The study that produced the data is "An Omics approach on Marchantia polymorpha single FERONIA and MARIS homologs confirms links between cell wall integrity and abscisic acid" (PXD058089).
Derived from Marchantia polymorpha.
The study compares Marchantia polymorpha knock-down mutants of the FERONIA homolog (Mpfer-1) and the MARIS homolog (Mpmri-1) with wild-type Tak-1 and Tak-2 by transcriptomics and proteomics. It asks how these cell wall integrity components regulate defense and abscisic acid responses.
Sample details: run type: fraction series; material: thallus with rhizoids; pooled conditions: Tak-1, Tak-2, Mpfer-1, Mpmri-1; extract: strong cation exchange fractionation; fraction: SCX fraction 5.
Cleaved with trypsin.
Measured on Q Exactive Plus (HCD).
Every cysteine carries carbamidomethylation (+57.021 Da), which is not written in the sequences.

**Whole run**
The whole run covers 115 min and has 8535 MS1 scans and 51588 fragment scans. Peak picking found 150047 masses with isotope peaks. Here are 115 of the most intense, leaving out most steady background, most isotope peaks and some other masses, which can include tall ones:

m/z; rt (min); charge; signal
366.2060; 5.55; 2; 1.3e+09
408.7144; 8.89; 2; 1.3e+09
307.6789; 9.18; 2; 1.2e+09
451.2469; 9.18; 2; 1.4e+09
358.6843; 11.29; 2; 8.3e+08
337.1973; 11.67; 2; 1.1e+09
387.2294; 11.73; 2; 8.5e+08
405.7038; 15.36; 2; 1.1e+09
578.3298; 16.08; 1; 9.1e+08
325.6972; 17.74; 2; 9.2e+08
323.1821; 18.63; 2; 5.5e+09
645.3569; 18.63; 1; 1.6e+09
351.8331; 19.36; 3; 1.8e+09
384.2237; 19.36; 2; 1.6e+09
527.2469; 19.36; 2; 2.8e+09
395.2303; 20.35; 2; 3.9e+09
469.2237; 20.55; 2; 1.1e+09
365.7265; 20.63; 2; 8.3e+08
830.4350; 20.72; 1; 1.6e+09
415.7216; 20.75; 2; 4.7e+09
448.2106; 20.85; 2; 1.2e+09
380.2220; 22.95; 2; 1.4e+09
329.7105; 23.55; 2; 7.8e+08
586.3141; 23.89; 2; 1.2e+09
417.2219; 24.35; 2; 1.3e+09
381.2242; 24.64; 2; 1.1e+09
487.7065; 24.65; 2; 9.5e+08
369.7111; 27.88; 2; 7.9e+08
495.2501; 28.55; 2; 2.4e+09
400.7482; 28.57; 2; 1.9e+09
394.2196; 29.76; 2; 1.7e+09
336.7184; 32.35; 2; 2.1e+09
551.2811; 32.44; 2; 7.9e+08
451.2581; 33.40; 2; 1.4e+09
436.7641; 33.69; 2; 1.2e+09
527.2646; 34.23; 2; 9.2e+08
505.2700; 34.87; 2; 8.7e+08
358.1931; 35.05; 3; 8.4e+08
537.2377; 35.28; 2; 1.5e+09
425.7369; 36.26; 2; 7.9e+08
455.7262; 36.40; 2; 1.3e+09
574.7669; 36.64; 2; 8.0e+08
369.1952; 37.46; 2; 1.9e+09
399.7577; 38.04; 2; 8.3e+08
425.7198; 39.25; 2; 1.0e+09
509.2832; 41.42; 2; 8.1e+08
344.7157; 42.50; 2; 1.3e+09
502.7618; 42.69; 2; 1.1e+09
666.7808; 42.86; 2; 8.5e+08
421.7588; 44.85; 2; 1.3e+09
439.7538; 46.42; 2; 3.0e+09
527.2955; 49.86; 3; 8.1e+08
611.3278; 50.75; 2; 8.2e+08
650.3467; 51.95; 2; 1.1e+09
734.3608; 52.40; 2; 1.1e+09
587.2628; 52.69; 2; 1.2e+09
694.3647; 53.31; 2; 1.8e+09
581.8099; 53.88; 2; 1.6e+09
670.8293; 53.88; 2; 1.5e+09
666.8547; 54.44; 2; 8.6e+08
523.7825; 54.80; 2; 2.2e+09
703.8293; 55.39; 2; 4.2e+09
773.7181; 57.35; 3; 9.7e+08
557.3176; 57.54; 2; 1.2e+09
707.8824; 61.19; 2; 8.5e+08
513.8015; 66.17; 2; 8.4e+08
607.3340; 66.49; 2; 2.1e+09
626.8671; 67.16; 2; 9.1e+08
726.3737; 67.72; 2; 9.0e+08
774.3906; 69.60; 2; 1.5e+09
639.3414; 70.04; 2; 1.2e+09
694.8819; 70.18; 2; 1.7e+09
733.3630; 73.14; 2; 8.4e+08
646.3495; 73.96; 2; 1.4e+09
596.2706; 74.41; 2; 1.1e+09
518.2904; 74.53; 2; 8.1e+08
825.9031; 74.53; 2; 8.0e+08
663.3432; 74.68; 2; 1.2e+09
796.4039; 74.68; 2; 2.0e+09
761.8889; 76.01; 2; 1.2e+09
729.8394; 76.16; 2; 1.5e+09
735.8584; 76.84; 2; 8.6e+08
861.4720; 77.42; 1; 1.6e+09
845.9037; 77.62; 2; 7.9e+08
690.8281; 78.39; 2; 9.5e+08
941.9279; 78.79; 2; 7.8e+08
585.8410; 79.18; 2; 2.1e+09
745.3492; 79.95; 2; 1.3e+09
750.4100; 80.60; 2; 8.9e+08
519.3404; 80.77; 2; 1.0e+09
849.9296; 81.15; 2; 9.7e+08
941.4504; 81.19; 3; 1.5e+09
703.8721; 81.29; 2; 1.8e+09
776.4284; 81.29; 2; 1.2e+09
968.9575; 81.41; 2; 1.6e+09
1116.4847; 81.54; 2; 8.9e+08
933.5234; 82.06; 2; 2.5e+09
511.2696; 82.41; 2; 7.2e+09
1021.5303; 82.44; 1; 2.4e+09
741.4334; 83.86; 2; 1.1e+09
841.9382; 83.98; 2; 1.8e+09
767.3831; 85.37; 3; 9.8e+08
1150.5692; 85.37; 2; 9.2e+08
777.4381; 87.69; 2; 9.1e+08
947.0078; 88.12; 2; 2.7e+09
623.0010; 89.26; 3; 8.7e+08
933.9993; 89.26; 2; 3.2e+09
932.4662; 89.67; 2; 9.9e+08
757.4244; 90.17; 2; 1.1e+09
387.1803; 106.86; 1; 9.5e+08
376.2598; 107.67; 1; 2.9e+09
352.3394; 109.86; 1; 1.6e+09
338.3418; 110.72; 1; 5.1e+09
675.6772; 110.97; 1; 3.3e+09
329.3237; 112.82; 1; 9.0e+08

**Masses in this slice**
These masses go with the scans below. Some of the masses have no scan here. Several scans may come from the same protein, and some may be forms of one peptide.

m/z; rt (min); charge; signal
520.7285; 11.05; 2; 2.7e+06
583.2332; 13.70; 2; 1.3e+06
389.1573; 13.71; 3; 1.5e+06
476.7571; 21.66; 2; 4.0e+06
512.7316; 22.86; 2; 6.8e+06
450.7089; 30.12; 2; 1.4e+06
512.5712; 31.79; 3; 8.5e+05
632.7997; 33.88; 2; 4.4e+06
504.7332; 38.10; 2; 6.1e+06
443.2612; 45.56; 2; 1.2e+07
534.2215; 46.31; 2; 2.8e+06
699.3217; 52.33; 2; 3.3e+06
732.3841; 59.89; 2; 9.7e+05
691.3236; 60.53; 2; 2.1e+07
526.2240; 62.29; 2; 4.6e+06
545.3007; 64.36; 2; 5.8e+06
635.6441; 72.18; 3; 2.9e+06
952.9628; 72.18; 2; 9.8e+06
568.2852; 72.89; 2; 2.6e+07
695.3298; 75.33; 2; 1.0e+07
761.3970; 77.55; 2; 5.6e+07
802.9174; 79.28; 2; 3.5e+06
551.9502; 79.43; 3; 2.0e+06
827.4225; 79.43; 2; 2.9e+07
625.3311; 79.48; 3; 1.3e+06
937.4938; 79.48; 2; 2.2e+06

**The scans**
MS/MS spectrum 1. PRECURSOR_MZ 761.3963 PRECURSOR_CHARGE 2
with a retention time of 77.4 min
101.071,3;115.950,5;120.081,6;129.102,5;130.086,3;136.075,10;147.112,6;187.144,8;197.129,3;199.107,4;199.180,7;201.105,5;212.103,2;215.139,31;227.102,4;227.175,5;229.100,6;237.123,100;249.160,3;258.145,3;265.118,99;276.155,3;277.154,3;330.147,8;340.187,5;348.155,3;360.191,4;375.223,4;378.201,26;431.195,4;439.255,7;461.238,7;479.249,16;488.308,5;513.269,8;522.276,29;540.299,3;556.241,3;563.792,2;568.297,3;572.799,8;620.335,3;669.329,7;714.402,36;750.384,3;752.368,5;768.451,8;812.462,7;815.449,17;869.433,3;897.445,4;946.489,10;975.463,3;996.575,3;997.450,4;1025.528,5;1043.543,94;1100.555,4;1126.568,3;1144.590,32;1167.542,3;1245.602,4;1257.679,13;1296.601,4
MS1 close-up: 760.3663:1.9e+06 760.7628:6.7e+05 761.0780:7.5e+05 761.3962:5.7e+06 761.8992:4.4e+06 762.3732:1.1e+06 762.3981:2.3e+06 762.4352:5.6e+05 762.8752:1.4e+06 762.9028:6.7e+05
Match: TYITPMTPELVEK (99%)
Fragment matches: 129.102 y1-H2O | 130.086 y1-NH3 | 136.075 imm Y | 147.112 y1 | 187.144 int(IT-CO) | 197.129 int(IT-H2O) | 199.107 int(TP) | 201.105 int(PM-CO) | 215.139 int(IT) | 227.102 int(PE) | 229.100 int(PM) | 237.123 a2 | 249.160 int(YI-CO) | 258.145 y2-H2O | 265.118 b2 | 276.155 y2 | 277.154 int(YI) | 330.147 int(TPM) | 340.187 int(PEL) | 360.191 b3-H2O | 375.223 y3 | 378.201 b3 | 431.195 int(TPMT) | 439.255 int(PELV) | 461.238 b4-H2O | 479.249 b4 | 488.308 y4 | 513.269 y9-H2O(2+) | 522.276 y9(2+) | 556.241 int(PMTPE) | 563.792 y10-H2O(2+) | 568.297 int(PELVE) | 572.799 y10(2+) | 620.335 y11-H2O(2+) | 669.329 int(PMTPEL) | 714.402 y6 | 815.449 y7 | 946.489 y8 | 1025.528 y9-H2O | 1043.543 y9 | 1144.590 y10 | 1257.679 y11

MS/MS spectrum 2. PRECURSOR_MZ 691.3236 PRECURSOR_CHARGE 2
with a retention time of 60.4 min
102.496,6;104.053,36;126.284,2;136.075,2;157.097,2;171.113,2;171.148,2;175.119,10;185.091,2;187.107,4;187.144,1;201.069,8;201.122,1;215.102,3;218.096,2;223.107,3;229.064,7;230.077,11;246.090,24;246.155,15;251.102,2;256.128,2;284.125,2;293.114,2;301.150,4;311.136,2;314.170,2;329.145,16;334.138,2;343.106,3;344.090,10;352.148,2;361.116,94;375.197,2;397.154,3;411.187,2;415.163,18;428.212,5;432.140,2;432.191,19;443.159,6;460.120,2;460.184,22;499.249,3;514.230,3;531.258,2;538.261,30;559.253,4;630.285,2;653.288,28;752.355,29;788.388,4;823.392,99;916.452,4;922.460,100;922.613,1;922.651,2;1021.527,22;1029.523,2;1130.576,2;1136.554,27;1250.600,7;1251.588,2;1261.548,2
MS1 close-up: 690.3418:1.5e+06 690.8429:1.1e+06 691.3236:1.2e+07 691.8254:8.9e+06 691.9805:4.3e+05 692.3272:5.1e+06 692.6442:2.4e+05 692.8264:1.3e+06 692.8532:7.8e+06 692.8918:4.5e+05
Match: MNDVVAVDYEAR (99%)
Fragment matches: 104.053 imm M | 136.075 imm Y | 171.113 int(VA) | 175.119 y1 | 187.107 int(DV-CO) | 215.102 int(DV) | 218.096 a2 | 229.064 b2-NH3 | 230.077 int(ND) | 246.090 b2 | 246.155 y2 | 293.114 int(YE) | 314.170 int(DVV) | 329.145 int(NDV) | 343.106 b3-H2O | 344.090 b3-NH3 | 361.116 b3 | 375.197 y3 | 428.212 int(NDVV) | 432.191 a4 | 443.159 b4-NH3 | 460.184 b4 | 531.258 a5 | 538.261 y4 | 559.253 b5 | 630.285 b6 | 653.288 y5 | 752.355 y6 | 823.392 y7 | 922.460 y8 | 1021.527 y9 | 1136.554 y10 | 1250.600 y11

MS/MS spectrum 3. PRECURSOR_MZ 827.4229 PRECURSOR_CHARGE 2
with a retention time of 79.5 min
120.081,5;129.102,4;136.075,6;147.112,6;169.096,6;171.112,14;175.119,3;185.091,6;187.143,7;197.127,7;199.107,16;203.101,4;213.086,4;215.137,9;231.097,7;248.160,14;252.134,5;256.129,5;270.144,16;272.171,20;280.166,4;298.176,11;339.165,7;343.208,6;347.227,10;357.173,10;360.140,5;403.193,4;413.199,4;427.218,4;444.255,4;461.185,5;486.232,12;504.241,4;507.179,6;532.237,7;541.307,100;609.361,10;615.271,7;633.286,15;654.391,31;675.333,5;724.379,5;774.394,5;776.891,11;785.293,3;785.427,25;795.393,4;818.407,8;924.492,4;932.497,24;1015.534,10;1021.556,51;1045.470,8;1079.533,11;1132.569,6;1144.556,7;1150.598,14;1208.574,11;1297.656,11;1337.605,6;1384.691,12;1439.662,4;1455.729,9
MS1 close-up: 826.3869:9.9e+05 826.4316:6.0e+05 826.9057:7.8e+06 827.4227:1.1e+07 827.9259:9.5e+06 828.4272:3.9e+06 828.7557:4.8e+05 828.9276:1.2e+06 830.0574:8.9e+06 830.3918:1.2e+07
Match: TPASFEPSIDYVVTK (99%)
Fragment matches: 120.081 imm F | 129.102 y1-H2O | 136.075 imm Y | 147.112 y1 | 169.096 int(PA) | 171.112 a2 | 185.091 int(PS) | 199.107 b2 | 248.160 y2 | 252.134 b3-H2O | 256.129 int(PAS) | 270.144 b3 | 280.166 int(PSI-H2O) | 298.176 int(PSI) | 339.165 b4-H2O | 347.227 y3 | 357.173 b4 | 403.193 int(PASF) | 413.199 int(PSID) | 427.218 int(EPSI) | 486.232 b5-H2O | 504.241 b5 | 532.237 int(PASFE) | 609.361 y5 | 615.271 b6-H2O | 633.286 b6 | 675.333 int(PSIDYV) | 724.379 y6 | 776.891 y14(2+) | 818.407 precursor-H2O(2+) | 924.492 y8 | 1021.556 y9 | 1045.470 b10 | 1132.569 y10-H2O | 1150.598 y10 | 1297.656 y11 | 1384.691 y12 | 1455.729 y13

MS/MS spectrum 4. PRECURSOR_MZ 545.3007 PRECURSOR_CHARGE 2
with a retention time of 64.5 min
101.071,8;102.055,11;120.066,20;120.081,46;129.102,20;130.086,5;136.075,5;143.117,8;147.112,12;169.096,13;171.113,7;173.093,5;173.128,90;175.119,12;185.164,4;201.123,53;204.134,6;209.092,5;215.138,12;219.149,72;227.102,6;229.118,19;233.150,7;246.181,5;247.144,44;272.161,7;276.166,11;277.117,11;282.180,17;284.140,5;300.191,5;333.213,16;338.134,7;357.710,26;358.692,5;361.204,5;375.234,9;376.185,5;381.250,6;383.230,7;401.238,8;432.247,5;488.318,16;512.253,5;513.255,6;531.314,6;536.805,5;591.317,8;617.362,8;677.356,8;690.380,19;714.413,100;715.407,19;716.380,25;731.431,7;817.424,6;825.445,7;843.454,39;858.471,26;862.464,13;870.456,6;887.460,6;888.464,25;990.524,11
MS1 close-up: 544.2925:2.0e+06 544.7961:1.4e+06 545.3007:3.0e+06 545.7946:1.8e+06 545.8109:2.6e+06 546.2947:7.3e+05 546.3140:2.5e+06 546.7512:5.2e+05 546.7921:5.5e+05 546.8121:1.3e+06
Match: VFEPELVTR (99%)
Fragment matches: 102.055 imm E | 120.081 imm F | 175.119 y1 | 219.149 a2 | 247.144 b2 | 276.166 y2 | 357.710 y6(2+) | 375.234 y3 | 376.185 b3 | 488.318 y4 | 617.362 y5 | 714.413 y6 | 825.445 y7-H2O | 843.454 y7 | 990.524 y8

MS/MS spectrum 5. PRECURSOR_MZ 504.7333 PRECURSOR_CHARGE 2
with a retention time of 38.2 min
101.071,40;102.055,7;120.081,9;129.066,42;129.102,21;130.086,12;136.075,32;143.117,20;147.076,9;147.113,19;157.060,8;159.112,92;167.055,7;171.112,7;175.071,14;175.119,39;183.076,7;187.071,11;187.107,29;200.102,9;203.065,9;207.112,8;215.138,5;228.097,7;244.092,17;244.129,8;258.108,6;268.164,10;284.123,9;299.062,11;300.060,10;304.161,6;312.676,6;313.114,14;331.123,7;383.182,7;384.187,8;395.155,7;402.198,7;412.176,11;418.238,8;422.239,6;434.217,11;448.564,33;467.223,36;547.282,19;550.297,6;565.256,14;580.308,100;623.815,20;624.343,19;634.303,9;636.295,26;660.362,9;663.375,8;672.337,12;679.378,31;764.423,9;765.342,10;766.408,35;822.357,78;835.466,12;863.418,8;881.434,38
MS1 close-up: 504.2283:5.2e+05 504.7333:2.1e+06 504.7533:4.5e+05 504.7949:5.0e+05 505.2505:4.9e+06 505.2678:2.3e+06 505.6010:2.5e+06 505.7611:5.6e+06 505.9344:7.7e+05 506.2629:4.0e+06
Match: SVGEAMAMGR (99%)
Fragment matches: 102.055 imm E | 159.112 a2 | 175.119 y1 | 187.107 b2 | 244.129 b3 | 258.108 int(GEA) | 434.217 y4 | 565.256 y5 | 636.295 y6 | 765.342 y7 | 822.357 y8
Further peaks fit a co-eluting peptide: GADSVIYER [z=2] - 129.066 b2 | 244.092 b3 | 304.161 y2 | 331.123 b4 | 467.223 y3 | 580.308 y4 | 679.378 y5 | 766.408 y6 | 881.434 y7

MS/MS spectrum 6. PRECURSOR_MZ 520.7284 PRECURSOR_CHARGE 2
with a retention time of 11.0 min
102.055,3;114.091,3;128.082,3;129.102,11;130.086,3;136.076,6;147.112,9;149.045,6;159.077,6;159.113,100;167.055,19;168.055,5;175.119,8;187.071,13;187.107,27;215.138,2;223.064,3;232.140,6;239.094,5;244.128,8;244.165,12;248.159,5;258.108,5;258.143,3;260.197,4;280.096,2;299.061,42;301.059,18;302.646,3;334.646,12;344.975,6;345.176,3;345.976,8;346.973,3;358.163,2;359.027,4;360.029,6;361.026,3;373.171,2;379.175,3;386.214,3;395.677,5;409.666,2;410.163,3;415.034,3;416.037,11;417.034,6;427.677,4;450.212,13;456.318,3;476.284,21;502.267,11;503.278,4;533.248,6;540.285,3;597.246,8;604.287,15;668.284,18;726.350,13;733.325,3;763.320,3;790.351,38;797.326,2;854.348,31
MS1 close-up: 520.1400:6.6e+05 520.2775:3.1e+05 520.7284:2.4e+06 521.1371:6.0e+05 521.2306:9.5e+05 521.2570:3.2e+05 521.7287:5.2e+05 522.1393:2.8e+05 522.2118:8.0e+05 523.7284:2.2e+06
Relative to scan 5, the neutral mass is about 31.99 Da heavier. Recurring here: scan 5's b2, b3 and y1. Moved by the same mass: scan 5's y5 to 597.246, y6 to 668.284, y7 to 797.326, y8 to 854.348.
Match: SVGEAM(+15.99)AM(+15.99)GR (99%)
Fragment matches: 102.055 imm E | 159.113 a2 | 175.119 y1 | 187.107 b2 | 232.140 y2 | 244.128 b3 | 258.108 int(GEA) | 302.646 y6-CH4SO(2+) | 334.646 y6(2+) | 345.176 a4 | 373.171 b4 | 379.175 y3 | 386.214 y4-CH4SO | 395.677 y8-CH4SO(2+) | 427.677 y8(2+) | 450.212 y4 | 533.248 y5-CH4SO | 597.246 y5 | 604.287 y6-CH4SO | 668.284 y6 | 733.325 y7-CH4SO | 790.351 y8-CH4SO | 797.326 y7 | 854.348 y8

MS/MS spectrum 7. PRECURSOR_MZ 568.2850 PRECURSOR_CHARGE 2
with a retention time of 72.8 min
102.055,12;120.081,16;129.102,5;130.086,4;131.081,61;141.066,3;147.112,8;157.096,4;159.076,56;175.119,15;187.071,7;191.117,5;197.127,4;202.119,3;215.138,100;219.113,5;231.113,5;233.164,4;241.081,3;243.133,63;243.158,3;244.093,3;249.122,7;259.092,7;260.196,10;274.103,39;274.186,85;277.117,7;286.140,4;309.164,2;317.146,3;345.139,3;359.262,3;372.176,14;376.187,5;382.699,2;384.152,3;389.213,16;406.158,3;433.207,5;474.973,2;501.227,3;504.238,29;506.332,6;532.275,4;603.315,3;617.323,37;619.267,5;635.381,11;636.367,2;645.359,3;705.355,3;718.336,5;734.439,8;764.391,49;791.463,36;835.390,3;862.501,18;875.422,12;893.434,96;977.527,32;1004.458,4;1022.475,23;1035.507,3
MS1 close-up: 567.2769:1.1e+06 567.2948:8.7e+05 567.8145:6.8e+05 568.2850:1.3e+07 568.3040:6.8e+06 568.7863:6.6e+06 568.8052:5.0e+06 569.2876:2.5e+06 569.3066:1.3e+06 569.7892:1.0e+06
Match: LEEFLDDVR (99%)
Fragment matches: 102.055 imm E | 120.081 imm F | 175.119 y1 | 215.138 a2 | 241.081 int(EE-H2O) | 243.133 b2 | 249.122 int(EF-CO) | 259.092 int(EE) | 274.186 y2 | 277.117 int(EF) | 309.164 y5(2+) | 372.176 b3 | 376.187 int(FLD) | 382.699 y6(2+) | 389.213 y3 | 406.158 int(EEF) | 504.238 y4 | 617.323 y5 | 764.391 y6 | 875.422 y7-H2O | 893.434 y7 | 1004.458 y8-H2O | 1022.475 y8
Further peaks fit a co-eluting peptide: SADAGVEFVLK [z=2] - 147.112 y1 | 159.076 b2 | 260.196 y2 | 274.103 b3 | 345.139 b4 | 359.262 y3 | 501.227 b6 | 506.332 y4 | 734.439 y6 | 791.463 y7 | 862.501 y8 | 977.527 y9

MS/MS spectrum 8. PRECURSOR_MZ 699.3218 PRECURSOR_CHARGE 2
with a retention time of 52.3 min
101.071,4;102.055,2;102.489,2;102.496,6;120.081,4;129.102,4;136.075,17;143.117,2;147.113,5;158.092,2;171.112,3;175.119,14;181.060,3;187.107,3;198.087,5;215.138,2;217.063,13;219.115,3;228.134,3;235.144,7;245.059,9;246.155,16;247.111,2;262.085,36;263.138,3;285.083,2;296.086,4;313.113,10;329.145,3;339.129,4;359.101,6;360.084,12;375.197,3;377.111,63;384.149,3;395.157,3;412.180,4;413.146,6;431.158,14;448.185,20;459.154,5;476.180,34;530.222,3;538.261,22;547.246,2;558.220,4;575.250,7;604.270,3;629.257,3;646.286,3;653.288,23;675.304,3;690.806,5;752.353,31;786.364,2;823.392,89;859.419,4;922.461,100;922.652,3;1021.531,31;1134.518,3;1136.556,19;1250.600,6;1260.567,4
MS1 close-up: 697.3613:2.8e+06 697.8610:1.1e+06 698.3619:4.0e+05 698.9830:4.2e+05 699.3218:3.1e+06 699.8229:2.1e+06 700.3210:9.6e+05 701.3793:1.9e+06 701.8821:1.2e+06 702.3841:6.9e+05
Compared with scan 2, the neutral mass is about 16.00 Da heavier. Shared peaks include that scan's y4, y5, y6, y7, y8, y9, y10 and y11. Shifted by that mass: that scan's b2 to 262.085, b3 to 377.111, b4 to 476.180, b5 to 575.250, b6 to 646.286.
Match: M(+15.99)NDVVAVDYEAR (99%)
Fragment matches: 102.055 imm E | 136.075 imm Y | 143.117 int(VA-CO) | 158.092 y1-NH3 | 171.112 int(VA) | 175.119 y1 | 198.087 b2-CH4SO | 245.059 b2-NH3 | 246.155 y2 | 262.085 b2 | 313.113 b3-CH4SO | 329.145 int(NDV) | 359.101 b3-H2O | 360.084 b3-NH3 | 375.197 y3 | 377.111 b3 | 412.180 b4-CH4SO | 448.185 a4 | 459.154 b4-NH3 | 476.180 b4 | 538.261 y4 | 558.220 b5-NH3 | 575.250 b5 | 629.257 b6-NH3 | 646.286 b6 | 653.288 y5 | 690.806 precursor-NH3(2+) | 752.353 y6 | 823.392 y7 | 922.461 y8 | 1021.531 y9 | 1136.556 y10 | 1250.600 y11

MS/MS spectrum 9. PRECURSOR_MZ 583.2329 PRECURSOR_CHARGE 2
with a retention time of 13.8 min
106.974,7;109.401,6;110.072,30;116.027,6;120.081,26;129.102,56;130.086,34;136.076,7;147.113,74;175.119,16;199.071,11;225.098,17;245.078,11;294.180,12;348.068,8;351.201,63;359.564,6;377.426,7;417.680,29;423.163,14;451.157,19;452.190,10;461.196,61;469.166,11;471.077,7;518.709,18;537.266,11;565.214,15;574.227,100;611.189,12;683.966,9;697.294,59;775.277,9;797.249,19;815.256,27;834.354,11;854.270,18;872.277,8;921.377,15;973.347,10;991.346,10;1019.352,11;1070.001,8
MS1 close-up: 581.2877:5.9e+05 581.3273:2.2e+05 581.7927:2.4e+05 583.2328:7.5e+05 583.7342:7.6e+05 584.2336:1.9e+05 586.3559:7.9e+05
Match: EDSHCADGFK (99%)
Fragment matches: 110.072 imm H | 120.081 imm F | 129.102 y1-H2O | 130.086 y1-NH3 | 147.113 y1 | 225.098 int(SH) | 245.078 b2 | 294.180 y2 | 351.201 y3 | 417.680 y7(2+) | 451.157 b4-H2O | 452.190 y8-H2O(2+) | 461.196 y8(2+) | 469.166 b4 | 518.709 y9(2+) | 537.266 y5 | 574.227 precursor-H2O(2+) | 611.189 b5-H2O | 697.294 y6 | 797.249 b7-H2O | 815.256 b7 | 834.354 y7 | 854.270 b8-H2O | 872.277 b8 | 921.377 y8 | 1019.352 b9

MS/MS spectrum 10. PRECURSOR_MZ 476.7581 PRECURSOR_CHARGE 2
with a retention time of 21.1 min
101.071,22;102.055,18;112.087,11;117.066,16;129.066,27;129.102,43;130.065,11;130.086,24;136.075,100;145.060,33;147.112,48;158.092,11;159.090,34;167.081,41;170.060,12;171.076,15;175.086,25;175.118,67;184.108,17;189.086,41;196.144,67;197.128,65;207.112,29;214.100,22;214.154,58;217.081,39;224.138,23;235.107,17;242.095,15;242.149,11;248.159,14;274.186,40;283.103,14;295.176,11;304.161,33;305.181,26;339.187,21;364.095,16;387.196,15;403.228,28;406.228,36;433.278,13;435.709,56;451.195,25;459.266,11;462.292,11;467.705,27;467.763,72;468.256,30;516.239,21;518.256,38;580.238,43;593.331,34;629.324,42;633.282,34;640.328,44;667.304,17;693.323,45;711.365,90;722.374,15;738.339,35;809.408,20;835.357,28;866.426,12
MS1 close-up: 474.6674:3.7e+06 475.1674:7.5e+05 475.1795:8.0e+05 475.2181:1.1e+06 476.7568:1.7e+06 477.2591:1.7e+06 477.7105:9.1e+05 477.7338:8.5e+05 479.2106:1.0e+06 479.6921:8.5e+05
Match: QIAYATGTK (99%)
Fragment matches: 101.071 a1 | 129.102 y1-H2O | 130.086 y1-NH3 | 136.075 imm Y | 147.112 y1 | 214.154 a2 | 224.138 b2-H2O | 242.149 b2 | 248.159 y2 | 295.176 b3-H2O | 305.181 y3 | 406.228 y4 | 640.328 y6 | 711.365 y7

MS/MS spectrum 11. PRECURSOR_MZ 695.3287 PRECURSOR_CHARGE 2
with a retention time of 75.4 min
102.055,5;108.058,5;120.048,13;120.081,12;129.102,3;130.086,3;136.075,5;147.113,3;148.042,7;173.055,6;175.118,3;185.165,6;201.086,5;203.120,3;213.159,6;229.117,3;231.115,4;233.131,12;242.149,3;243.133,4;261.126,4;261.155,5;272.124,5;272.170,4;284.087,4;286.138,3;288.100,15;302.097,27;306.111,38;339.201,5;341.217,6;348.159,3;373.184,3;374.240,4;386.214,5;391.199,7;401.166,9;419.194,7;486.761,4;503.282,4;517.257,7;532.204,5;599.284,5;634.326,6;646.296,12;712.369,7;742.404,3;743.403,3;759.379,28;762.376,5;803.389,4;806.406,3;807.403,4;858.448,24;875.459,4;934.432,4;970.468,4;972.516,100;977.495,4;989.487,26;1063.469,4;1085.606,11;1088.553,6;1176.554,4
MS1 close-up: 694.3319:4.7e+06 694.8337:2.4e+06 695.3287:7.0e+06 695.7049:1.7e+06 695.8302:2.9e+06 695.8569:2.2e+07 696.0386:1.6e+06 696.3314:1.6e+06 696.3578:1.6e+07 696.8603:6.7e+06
Match: DGEVMVIEMNPR (99%)
Fragment matches: 102.055 imm E | 173.055 b2 | 175.118 y1 | 272.170 y2 | 284.087 b3-H2O | 286.138 int(GEV) | 302.097 b3 | 386.214 y3 | 401.166 b4 | 517.257 y4 | 532.204 b5 | 646.296 y5 | 759.379 y6 | 858.448 y7 | 989.487 y8 | 1088.553 y9
Further peaks fit a co-eluting peptide: ASM(+15.99)IPLQMELGGK [z=2] - 147.113 y1 | 261.155 y3 | 306.111 b3 | 374.240 y4 | 419.194 b4 | 503.282 y5 | 762.376 y7 | 875.459 y8 | 972.516 y9 | 1085.606 y10

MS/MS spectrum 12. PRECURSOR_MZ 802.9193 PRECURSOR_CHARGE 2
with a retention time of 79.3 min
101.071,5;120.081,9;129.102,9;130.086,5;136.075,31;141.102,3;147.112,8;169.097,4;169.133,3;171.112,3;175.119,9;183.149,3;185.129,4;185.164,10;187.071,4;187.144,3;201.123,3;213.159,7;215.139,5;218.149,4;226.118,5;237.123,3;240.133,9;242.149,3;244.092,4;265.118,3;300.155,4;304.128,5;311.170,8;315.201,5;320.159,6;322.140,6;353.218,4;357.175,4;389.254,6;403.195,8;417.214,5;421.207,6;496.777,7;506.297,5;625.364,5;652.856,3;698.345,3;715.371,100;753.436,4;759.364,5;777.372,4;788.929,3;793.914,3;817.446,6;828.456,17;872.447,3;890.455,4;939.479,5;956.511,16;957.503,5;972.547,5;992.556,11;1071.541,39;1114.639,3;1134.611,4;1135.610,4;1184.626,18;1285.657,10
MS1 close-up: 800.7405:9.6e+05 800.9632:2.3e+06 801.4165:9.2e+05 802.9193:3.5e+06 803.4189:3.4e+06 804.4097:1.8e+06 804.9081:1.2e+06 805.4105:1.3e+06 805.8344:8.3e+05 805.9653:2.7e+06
Match: VGYTLDQIPNDITR (99%)
Fragment matches: 101.071 imm Q | 129.102 a2 | 136.075 imm Y | 175.119 y1 | 187.144 int(TL-CO) | 215.139 int(TL) | 237.123 int(YT-CO) | 242.149 int(QI) | 244.092 int(DQ) | 265.118 int(YT) | 304.128 int(GYT-H2O) | 320.159 b3 | 322.140 int(GYT) | 357.175 int(LDQ) | 389.254 y3 | 403.195 b4-H2O | 421.207 b4 | 698.345 y6-NH3 | 715.371 y6 | 759.364 b7-H2O | 777.372 b7 | 793.914 precursor-H2O(2+) | 828.456 y7 | 872.447 b8-H2O | 890.455 b8 | 939.479 y8-NH3 | 956.511 y8 | 1071.541 y9 | 1184.626 y10 | 1285.657 y11

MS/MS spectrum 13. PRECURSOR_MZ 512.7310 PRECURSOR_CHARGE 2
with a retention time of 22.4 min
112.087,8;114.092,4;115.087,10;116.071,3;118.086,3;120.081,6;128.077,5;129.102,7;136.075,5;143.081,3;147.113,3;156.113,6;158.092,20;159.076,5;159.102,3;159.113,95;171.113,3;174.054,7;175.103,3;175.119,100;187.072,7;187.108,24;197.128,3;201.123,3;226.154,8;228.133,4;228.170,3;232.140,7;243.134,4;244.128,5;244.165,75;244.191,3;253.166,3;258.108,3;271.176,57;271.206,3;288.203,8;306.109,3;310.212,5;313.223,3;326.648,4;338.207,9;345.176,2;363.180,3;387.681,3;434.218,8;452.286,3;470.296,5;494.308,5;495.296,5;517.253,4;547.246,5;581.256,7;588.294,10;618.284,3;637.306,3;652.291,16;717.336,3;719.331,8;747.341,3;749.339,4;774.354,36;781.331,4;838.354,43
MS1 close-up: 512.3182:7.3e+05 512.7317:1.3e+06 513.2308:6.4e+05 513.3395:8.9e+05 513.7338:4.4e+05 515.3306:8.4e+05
Relative to scan 6, the neutral mass is about 15.99 Da lighter. The peaks in common include scan 6's b2, b3, y1 and y2. Shifted by that mass, divided by the ion's charge: scan 6's y3 to 363.180, y4 to 434.218, y5 to 581.256, y6 to 652.291, y6(2+) to 326.648.
Match: SVGEAM(+15.99)AMGR (99%)
Fragment matches: 112.087 imm R-NH3 | 158.092 y1-NH3 | 159.076 int(GE-CO) | 159.113 a2 | 175.119 y1 | 187.072 int(GE) | 187.108 b2 | 232.140 y2 | 244.128 b3 | 258.108 int(GEA) | 326.648 y6(2+) | 363.180 y3 | 434.218 y4 | 517.253 y5-CH4SO | 581.256 y5 | 588.294 y6-CH4SO | 652.291 y6 | 717.336 y7-CH4SO | 774.354 y8-CH4SO | 781.331 y7 | 838.354 y8

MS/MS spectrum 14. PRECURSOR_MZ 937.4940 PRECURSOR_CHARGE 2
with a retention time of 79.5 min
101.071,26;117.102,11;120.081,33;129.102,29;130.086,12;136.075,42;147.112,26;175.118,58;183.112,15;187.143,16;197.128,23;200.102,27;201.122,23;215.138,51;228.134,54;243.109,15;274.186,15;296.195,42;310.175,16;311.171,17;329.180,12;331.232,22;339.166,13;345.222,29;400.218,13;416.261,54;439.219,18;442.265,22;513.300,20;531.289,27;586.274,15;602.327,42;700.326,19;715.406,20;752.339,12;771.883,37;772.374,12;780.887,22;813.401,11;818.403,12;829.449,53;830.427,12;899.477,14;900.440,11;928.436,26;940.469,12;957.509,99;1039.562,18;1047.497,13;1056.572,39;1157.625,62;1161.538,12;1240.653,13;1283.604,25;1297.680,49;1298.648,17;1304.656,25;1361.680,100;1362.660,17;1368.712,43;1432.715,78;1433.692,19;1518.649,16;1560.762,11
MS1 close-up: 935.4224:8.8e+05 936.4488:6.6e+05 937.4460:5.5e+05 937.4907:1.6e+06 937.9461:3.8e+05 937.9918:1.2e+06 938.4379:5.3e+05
Match: LTVQAGM(+15.99)TVQNLADAAVR (99%)
Fragment matches: 101.071 imm Q | 175.118 y1 | 183.112 int(TV-H2O) | 187.143 a2 | 197.128 b2-H2O | 200.102 int(QA) | 201.122 int(TV) | 215.138 b2 | 228.134 int(VQ) | 243.109 int(QN) | 274.186 y2 | 296.195 b3-H2O | 311.171 int(TVQ-H2O) | 329.180 int(TVQ) | 345.222 y3 | 400.218 int(TVQA) | 416.261 y4 | 442.265 b4 | 513.300 b5 | 531.289 y5 | 602.327 y6 | 700.326 b7-NH3 | 715.406 y7 | 771.883 y15-H2O(2+) | 772.374 y15-NH3(2+) | 780.887 y15(2+) | 818.403 b8 | 829.449 y8 | 830.427 y16(2+) | 900.440 b9-NH3 | 940.469 y9-NH3 | 957.509 y9 | 1056.572 y10 | 1157.625 y11 | 1240.653 y12-CH4SO | 1297.680 y13-CH4SO | 1304.656 y12 | 1361.680 y13 | 1368.712 y14-CH4SO | 1432.715 y14 | 1560.762 y15

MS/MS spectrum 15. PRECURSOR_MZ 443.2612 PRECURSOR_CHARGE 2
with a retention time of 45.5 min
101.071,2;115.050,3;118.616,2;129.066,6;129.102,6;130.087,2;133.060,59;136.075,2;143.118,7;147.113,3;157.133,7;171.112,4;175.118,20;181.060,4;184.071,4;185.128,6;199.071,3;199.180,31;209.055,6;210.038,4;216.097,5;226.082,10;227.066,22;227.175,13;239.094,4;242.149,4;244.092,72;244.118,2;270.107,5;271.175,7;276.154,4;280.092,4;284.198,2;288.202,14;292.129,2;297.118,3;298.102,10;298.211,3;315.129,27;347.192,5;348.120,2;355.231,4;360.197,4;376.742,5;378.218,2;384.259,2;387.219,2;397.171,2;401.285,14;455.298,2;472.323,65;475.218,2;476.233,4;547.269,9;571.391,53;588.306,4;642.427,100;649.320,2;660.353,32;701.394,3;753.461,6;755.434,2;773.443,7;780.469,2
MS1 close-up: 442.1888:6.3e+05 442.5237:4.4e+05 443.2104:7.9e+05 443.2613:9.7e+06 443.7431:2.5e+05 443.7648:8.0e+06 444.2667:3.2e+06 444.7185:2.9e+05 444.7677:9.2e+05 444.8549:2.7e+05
Match: DQAVAIIR (99%)
Fragment matches: 101.071 imm Q | 143.118 int(AV-CO) | 157.133 int(AI-CO) | 171.112 int(AV) | 175.118 y1 | 185.128 int(AI) | 216.097 a2 | 226.082 b2-H2O | 227.066 b2-NH3 | 242.149 int(AVA) | 244.092 b2 | 271.175 y2-NH3 | 284.198 int(VAI) | 288.202 y2 | 297.118 b3-H2O | 298.102 b3-NH3 | 298.211 int(AII) | 315.129 b3 | 355.231 int(AVAI) | 384.259 y3-NH3 | 397.171 b4-NH3 | 401.285 y3 | 455.298 y4-NH3 | 472.323 y4 | 571.391 y5 | 642.427 y6 | 753.461 y7-NH3
Further peaks fit a co-eluting peptide: LLLAEAEK [z=2] - 147.113 y1 | 227.175 b2 | 276.154 y2 | 347.192 y3 | 476.233 y4 | 547.269 y5 | 660.353 y6 | 773.443 y7

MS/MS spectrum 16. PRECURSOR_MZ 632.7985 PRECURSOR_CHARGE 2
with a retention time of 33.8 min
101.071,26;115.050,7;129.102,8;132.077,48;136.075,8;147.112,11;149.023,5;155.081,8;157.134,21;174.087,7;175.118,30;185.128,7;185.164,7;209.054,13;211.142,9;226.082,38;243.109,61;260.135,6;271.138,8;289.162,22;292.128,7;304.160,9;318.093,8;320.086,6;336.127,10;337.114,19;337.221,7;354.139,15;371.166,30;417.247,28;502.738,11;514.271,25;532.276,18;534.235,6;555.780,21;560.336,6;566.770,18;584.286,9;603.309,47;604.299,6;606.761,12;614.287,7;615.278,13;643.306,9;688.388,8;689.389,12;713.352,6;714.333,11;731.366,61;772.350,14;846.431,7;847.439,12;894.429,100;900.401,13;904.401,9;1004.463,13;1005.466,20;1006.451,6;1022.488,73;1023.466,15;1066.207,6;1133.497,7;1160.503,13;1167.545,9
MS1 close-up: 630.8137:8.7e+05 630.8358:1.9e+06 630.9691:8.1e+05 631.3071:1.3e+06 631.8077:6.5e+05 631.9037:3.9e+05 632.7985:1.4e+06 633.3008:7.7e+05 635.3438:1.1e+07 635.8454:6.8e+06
Match: NQQYQADLER (99%)
Fragment matches: 101.071 imm Q | 136.075 imm Y | 175.118 y1 | 226.082 b2-NH3 | 243.109 b2 | 292.128 int(QY) | 304.160 y2 | 354.139 b3-NH3 | 371.166 b3 | 417.247 y3 | 502.738 y8-H2O(2+) | 532.276 y4 | 534.235 b4 | 566.770 y9-H2O(2+) | 603.309 y5 | 713.352 y6-H2O | 714.333 y6-NH3 | 731.366 y6 | 894.429 y7 | 1005.466 y8-NH3 | 1022.488 y8

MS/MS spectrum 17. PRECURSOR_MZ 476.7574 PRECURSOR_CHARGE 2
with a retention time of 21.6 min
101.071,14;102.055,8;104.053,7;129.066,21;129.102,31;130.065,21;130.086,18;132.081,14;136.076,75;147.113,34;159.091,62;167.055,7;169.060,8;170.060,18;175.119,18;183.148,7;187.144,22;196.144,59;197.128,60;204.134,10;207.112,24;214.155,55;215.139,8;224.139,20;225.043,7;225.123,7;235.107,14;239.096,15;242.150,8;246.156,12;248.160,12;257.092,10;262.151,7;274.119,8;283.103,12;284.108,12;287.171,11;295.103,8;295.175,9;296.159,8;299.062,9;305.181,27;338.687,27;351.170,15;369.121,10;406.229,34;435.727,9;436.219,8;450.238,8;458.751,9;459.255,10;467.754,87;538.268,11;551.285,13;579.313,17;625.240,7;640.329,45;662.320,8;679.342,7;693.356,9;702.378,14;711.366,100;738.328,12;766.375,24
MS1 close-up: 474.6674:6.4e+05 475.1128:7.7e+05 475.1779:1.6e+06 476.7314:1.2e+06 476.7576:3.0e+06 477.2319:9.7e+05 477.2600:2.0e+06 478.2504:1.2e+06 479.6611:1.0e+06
The same precursor as scan 10. Recurring here: scan 10's b2, y1, y2, y3, y4, y6 and y7.
Match: QIAYATGTK (99%)
Fragment matches: 101.071 a1 | 129.102 y1-H2O | 130.086 y1-NH3 | 136.076 imm Y | 147.113 y1 | 207.112 int(AY-CO) | 214.155 a2 | 224.139 b2-H2O | 225.123 b2-NH3 | 235.107 int(AY) | 242.150 b2 | 248.160 y2 | 287.171 y3-H2O | 295.175 b3-H2O | 296.159 b3-NH3 | 305.181 y3 | 406.229 y4 | 459.255 y5-H2O | 467.754 precursor-H2O(2+) | 640.329 y6 | 693.356 y7-H2O | 711.366 y7

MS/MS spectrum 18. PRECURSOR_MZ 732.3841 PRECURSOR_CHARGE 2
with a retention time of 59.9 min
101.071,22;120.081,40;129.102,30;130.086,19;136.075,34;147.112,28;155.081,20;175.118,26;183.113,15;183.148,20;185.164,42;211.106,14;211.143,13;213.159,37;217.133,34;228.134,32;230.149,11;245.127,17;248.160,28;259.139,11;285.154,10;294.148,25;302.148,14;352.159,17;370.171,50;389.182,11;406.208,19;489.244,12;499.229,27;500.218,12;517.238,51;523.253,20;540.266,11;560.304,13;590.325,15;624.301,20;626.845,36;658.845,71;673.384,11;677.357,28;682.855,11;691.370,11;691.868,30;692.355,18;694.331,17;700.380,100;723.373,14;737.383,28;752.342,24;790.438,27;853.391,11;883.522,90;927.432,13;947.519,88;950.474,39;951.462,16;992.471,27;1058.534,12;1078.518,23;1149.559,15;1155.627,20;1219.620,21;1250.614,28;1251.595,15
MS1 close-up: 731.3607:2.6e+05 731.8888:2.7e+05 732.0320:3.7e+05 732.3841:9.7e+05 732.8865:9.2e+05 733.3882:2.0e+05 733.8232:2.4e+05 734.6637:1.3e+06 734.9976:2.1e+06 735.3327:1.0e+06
Match: FPGSQPILTTQM(+15.99)K (99%)
Fragment matches: 101.071 imm Q | 120.081 imm F | 129.102 y1-H2O | 130.086 y1-NH3 | 147.112 y1 | 217.133 a2 | 230.149 y2-CH4SO | 245.127 b2 | 294.148 y2 | 302.148 b3 | 370.171 int(PGSQ) | 389.182 b4 | 489.244 a5 | 499.229 b5-H2O | 517.238 b5 | 523.253 y4 | 560.304 y5-CH4SO | 624.301 y5 | 626.845 y12-CH4SO(2+) | 658.845 y12(2+) | 673.384 y6-CH4SO | 700.380 precursor-CH4SO(2+) | 723.373 precursor-H2O(2+) | 737.383 y6 | 883.522 y8-CH4SO | 947.519 y8 | 1155.627 y11-CH4SO | 1219.620 y11
Further peaks fit a co-eluting peptide: VITAQCLSGTGSLR [z=2] - 175.118 y1 | 213.159 b2 | 590.325 y6 | 677.357 y7 | 790.438 y8 | 950.474 y9 | 1149.559 y11 | 1250.614 y12

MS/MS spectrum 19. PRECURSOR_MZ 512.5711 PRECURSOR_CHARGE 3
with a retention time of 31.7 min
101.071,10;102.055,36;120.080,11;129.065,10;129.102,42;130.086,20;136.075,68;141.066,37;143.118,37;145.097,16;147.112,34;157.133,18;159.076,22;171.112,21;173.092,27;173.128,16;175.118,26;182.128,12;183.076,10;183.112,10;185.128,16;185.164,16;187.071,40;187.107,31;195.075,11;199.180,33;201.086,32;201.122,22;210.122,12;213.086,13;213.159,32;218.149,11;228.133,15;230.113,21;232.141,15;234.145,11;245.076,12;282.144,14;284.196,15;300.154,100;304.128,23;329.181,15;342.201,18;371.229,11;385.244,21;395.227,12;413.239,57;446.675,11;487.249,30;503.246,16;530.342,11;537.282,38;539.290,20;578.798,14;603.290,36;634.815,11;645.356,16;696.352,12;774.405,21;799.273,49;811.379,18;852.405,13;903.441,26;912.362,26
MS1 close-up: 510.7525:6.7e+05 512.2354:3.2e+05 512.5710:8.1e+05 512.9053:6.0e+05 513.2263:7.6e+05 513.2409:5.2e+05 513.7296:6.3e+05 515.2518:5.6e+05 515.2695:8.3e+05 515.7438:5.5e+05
Match: ADEM(+15.99)GLEEDNIRK (99%)
Fragment matches: 102.055 imm E | 129.102 y1-H2O | 130.086 y1-NH3 | 147.112 y1 | 159.076 a2 | 187.071 b2 | 530.342 y4 | 537.282 y9(2+) | 645.356 y5 | 774.405 y6 | 903.441 y7

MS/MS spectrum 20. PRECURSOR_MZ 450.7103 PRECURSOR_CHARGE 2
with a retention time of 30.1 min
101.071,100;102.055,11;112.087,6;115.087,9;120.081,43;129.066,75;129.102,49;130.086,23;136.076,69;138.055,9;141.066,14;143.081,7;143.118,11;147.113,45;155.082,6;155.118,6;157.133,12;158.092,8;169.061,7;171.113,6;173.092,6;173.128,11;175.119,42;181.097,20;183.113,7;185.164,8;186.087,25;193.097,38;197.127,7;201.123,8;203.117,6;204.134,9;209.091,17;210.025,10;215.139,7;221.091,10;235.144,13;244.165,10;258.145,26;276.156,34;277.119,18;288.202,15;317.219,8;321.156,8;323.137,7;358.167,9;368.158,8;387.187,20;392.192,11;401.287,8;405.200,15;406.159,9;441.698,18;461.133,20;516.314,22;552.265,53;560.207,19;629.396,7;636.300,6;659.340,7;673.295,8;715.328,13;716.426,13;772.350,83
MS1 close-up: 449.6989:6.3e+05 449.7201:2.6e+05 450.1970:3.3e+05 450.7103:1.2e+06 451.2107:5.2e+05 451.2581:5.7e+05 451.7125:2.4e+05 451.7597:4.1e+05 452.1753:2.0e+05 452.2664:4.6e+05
Match: GAGYFEEK (95%)
Fragment matches: 101.071 a2 | 102.055 imm E | 120.081 imm F | 129.066 b2 | 129.102 y1-H2O | 130.086 y1-NH3 | 136.076 imm Y | 147.113 y1 | 158.092 a3 | 186.087 b3 | 193.097 int(GY-CO) | 221.091 int(GY) | 258.145 y2-H2O | 276.156 y2 | 277.119 int(FE) | 358.167 y5(2+) | 368.158 int(GYF) | 387.187 y3-H2O | 405.200 y3 | 406.159 int(FEE) | 441.698 precursor-H2O(2+) | 552.265 y4 | 715.328 y5 | 772.350 y6
Further peaks fit a co-eluting peptide: ANSLAQLGK [z=2] - 204.134 y2 | 317.219 y3 | 516.314 y5 | 629.396 y6 | 716.426 y7

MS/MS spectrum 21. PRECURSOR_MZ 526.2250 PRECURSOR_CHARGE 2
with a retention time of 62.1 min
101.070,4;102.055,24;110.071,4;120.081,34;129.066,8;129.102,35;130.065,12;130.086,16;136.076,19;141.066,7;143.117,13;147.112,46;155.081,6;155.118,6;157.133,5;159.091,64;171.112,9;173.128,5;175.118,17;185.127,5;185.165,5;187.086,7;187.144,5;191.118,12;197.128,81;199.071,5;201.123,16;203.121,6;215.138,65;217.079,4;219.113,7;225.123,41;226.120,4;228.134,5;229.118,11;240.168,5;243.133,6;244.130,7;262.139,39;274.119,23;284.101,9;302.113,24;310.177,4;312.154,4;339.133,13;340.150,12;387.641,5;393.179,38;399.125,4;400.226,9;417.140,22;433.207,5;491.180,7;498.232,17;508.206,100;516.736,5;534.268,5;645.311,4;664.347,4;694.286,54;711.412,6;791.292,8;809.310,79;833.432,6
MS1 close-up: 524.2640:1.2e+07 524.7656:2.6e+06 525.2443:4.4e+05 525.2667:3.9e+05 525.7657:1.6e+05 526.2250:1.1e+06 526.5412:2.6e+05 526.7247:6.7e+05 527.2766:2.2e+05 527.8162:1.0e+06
Match: ELDWDMDK (99%)
Fragment matches: 102.055 a1 | 129.102 y1-H2O | 130.086 y1-NH3 | 147.112 y1 | 159.091 imm W | 201.123 int(LD-CO) | 215.138 a2 | 225.123 b2-H2O | 229.118 int(LD) | 243.133 b2 | 244.130 y2-H2O | 262.139 y2 | 274.119 int(DW-CO) | 302.113 int(DW) | 339.133 y5-NH3(2+) | 340.150 b3-H2O | 393.179 y3 | 417.140 int(DWD) | 491.180 y4-NH3 | 508.206 y4 | 694.286 y5 | 809.310 y6

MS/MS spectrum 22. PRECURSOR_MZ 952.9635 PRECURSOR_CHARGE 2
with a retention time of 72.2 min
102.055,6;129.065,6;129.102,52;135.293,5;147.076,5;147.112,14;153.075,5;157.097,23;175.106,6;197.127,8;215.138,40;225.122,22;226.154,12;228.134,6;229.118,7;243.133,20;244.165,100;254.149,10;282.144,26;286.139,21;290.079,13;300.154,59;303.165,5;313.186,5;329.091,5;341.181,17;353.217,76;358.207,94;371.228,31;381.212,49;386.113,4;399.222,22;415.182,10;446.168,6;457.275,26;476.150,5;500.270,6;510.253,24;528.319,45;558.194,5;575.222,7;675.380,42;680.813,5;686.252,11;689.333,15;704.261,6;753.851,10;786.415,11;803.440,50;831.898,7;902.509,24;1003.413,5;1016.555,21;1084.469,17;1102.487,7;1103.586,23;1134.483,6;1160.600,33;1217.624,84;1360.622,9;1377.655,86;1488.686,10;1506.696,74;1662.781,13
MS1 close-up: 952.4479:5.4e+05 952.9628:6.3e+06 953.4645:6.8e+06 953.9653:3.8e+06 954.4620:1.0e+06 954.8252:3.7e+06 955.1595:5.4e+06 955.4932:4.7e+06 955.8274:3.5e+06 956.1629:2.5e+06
Match: EIGVECGGSNVQFAVNPK (99%)
Fragment matches: 102.055 a1 | 129.102 y1-H2O | 147.112 y1 | 157.097 int(GV) | 215.138 a2 | 225.122 b2-H2O | 226.154 y2-H2O | 228.134 int(VQ) | 229.118 int(VE) | 243.133 b2 | 244.165 y2 | 282.144 b3-H2O | 286.139 int(GVE) | 290.079 int(EC) | 300.154 b3 | 341.181 y3-NH3 | 358.207 y3 | 371.228 a4 | 381.212 b4-H2O | 399.222 b4 | 446.168 int(GVEC) | 457.275 y4 | 500.270 y9-NH3(2+) | 510.253 b5-H2O | 675.380 y6 | 680.813 y13-NH3(2+) | 689.333 y13(2+) | 753.851 y14(2+) | 786.415 y7-NH3 | 803.440 y7 | 831.898 y16(2+) | 902.509 y8 | 1003.413 b10 | 1016.555 y9 | 1084.469 b11-H2O | 1102.487 b11 | 1103.586 y10 | 1160.600 y11 | 1217.624 y12 | 1360.622 y13-NH3 | 1377.655 y13 | 1488.686 y14-H2O | 1506.696 y14 | 1662.781 y16

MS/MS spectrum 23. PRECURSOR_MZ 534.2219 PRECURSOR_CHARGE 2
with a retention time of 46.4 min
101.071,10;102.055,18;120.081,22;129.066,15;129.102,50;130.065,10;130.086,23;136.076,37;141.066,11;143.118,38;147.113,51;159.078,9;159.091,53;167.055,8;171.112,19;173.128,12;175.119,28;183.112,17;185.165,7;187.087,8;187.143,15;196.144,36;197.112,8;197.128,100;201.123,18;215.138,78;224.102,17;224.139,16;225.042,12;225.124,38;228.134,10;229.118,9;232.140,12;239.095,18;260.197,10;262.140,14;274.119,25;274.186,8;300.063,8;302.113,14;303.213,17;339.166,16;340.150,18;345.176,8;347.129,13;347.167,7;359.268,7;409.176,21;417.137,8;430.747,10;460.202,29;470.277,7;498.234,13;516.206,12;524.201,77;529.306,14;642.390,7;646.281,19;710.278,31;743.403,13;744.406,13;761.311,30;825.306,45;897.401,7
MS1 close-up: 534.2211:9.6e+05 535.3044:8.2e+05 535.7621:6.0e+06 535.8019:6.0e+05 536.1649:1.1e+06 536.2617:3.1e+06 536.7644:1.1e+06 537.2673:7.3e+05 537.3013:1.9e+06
Relative to scan 21, the neutral mass is about 15.99 Da heavier. Recurring here: scan 21's y1 and y2. Shifted by that mass: that scan's y3 to 409.176, y4 to 524.201, y5 to 710.278, y6 to 825.306.
Match: ELDWDM(+15.99)DK (99%)
Fragment matches: 102.055 a1 | 129.102 y1-H2O | 130.086 y1-NH3 | 147.113 y1 | 159.091 imm W | 215.138 a2 | 225.124 b2-H2O | 262.140 y2 | 340.150 b3-H2O | 345.176 y3-CH4SO | 347.129 y5-NH3(2+) | 409.176 y3 | 417.137 int(DWD) | 460.202 y4-CH4SO | 524.201 y4 | 646.281 y5-CH4SO | 710.278 y5 | 761.311 y6-CH4SO | 825.306 y6

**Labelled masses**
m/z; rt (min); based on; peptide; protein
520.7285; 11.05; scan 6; SVGEAM(+15.99)AM(+15.99)GR; Carbamoyl phosphate synthase arginine-specific large chain, chloroplastic (A0A176WNZ6)
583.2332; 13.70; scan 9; EDSHCADGFK; FAD-binding PCMH-type domain-containing protein (A0AAF6AVC5)
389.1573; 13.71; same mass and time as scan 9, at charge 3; EDSHCADGFK; FAD-binding PCMH-type domain-containing protein (A0AAF6AVC5)
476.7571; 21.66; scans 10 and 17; QIAYATGTK; Carbamoyl phosphate synthase arginine-specific large chain, chloroplastic (A0A176WNZ6)
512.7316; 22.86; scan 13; SVGEAM(+15.99)AMGR; Carbamoyl phosphate synthase arginine-specific large chain, chloroplastic (A0A176WNZ6)
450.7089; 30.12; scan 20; GAGYFEEK; non-specific serine/threonine protein kinase (A0AAF6AXB7)
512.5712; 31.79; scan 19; ADEM(+15.99)GLEEDNIRK; non-specific serine/threonine protein kinase (A0AAF6AXB7)
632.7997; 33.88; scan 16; NQQYQADLER; non-specific serine/threonine protein kinase (A0AAF6AXB7)
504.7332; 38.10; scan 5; SVGEAMAMGR; Carbamoyl phosphate synthase arginine-specific large chain, chloroplastic (A0A176WNZ6)
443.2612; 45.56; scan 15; DQAVAIIR; Carbamoyl phosphate synthase arginine-specific large chain, chloroplastic (A0A176WNZ6)
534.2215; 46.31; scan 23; ELDWDM(+15.99)DK; Carbamoyl phosphate synthase arginine-specific large chain, chloroplastic (A0A176WNZ6)
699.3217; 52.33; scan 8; M(+15.99)NDVVAVDYEAR; FAD-binding PCMH-type domain-containing protein (A0AAF6AVC5)
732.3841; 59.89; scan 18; FPGSQPILTTQM(+15.99)K; Carbamoyl phosphate synthase arginine-specific large chain, chloroplastic (A0A176WNZ6)
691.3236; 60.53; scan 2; MNDVVAVDYEAR; FAD-binding PCMH-type domain-containing protein (A0AAF6AVC5)
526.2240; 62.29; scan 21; ELDWDMDK; Carbamoyl phosphate synthase arginine-specific large chain, chloroplastic (A0A176WNZ6)
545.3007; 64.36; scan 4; VFEPELVTR; FAD-binding PCMH-type domain-containing protein (A0AAF6AVC5)
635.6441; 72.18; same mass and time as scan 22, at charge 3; EIGVECGGSNVQFAVNPK; Carbamoyl phosphate synthase arginine-specific large chain, chloroplastic (A0A176WNZ6)
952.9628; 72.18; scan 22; EIGVECGGSNVQFAVNPK; Carbamoyl phosphate synthase arginine-specific large chain, chloroplastic (A0A176WNZ6)
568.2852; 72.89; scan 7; LEEFLDDVR; FAD-binding PCMH-type domain-containing protein (A0AAF6AVC5)
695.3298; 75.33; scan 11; DGEVMVIEMNPR; Carbamoyl phosphate synthase arginine-specific large chain, chloroplastic (A0A176WNZ6)
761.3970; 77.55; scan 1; TYITPMTPELVEK; Carbamoyl phosphate synthase arginine-specific large chain, chloroplastic (A0A176WNZ6)
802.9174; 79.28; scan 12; VGYTLDQIPNDITR; Carbamoyl phosphate synthase arginine-specific large chain, chloroplastic (A0A176WNZ6)
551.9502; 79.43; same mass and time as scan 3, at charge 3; TPASFEPSIDYVVTK; Carbamoyl phosphate synthase arginine-specific large chain, chloroplastic (A0A176WNZ6)
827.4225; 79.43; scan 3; TPASFEPSIDYVVTK; Carbamoyl phosphate synthase arginine-specific large chain, chloroplastic (A0A176WNZ6)
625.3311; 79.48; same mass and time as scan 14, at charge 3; LTVQAGM(+15.99)TVQNLADAAVR; FAD-binding PCMH-type domain-containing protein (A0AAF6AVC5)
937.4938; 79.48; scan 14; LTVQAGM(+15.99)TVQNLADAAVR; FAD-binding PCMH-type domain-containing protein (A0AAF6AVC5)

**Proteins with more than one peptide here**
- Scans 1, 3, 5, 6, 10, 11, 12, 13, 15, 17, 18, 21, 22 and 23: 10 peptides of Carbamoyl phosphate synthase arginine-specific large chain, chloroplastic (AXG93_1587s1090, A0A176WNZ6). These scans cover residues 179-191, 382-419, 444-457, 459-473, 482-504, 531-538 and 616-624 of its 1210 residues.
- Scans 2, 4, 7, 8, 9 and 14: 5 peptides of FAD-binding PCMH-type domain-containing protein (Mp_1g28790, A0AAF6AVC5). These scans cover residues 1-12, 14-31, 287-295, 429-437 and 460-469 of its 501 residues.
- Scans 16, 19 and 20: 3 peptides of non-specific serine/threonine protein kinase (Mp_3g04270, A0AAF6AXB7). These scans cover residues 121-128, 187-199 and 557-566 of its 785 residues.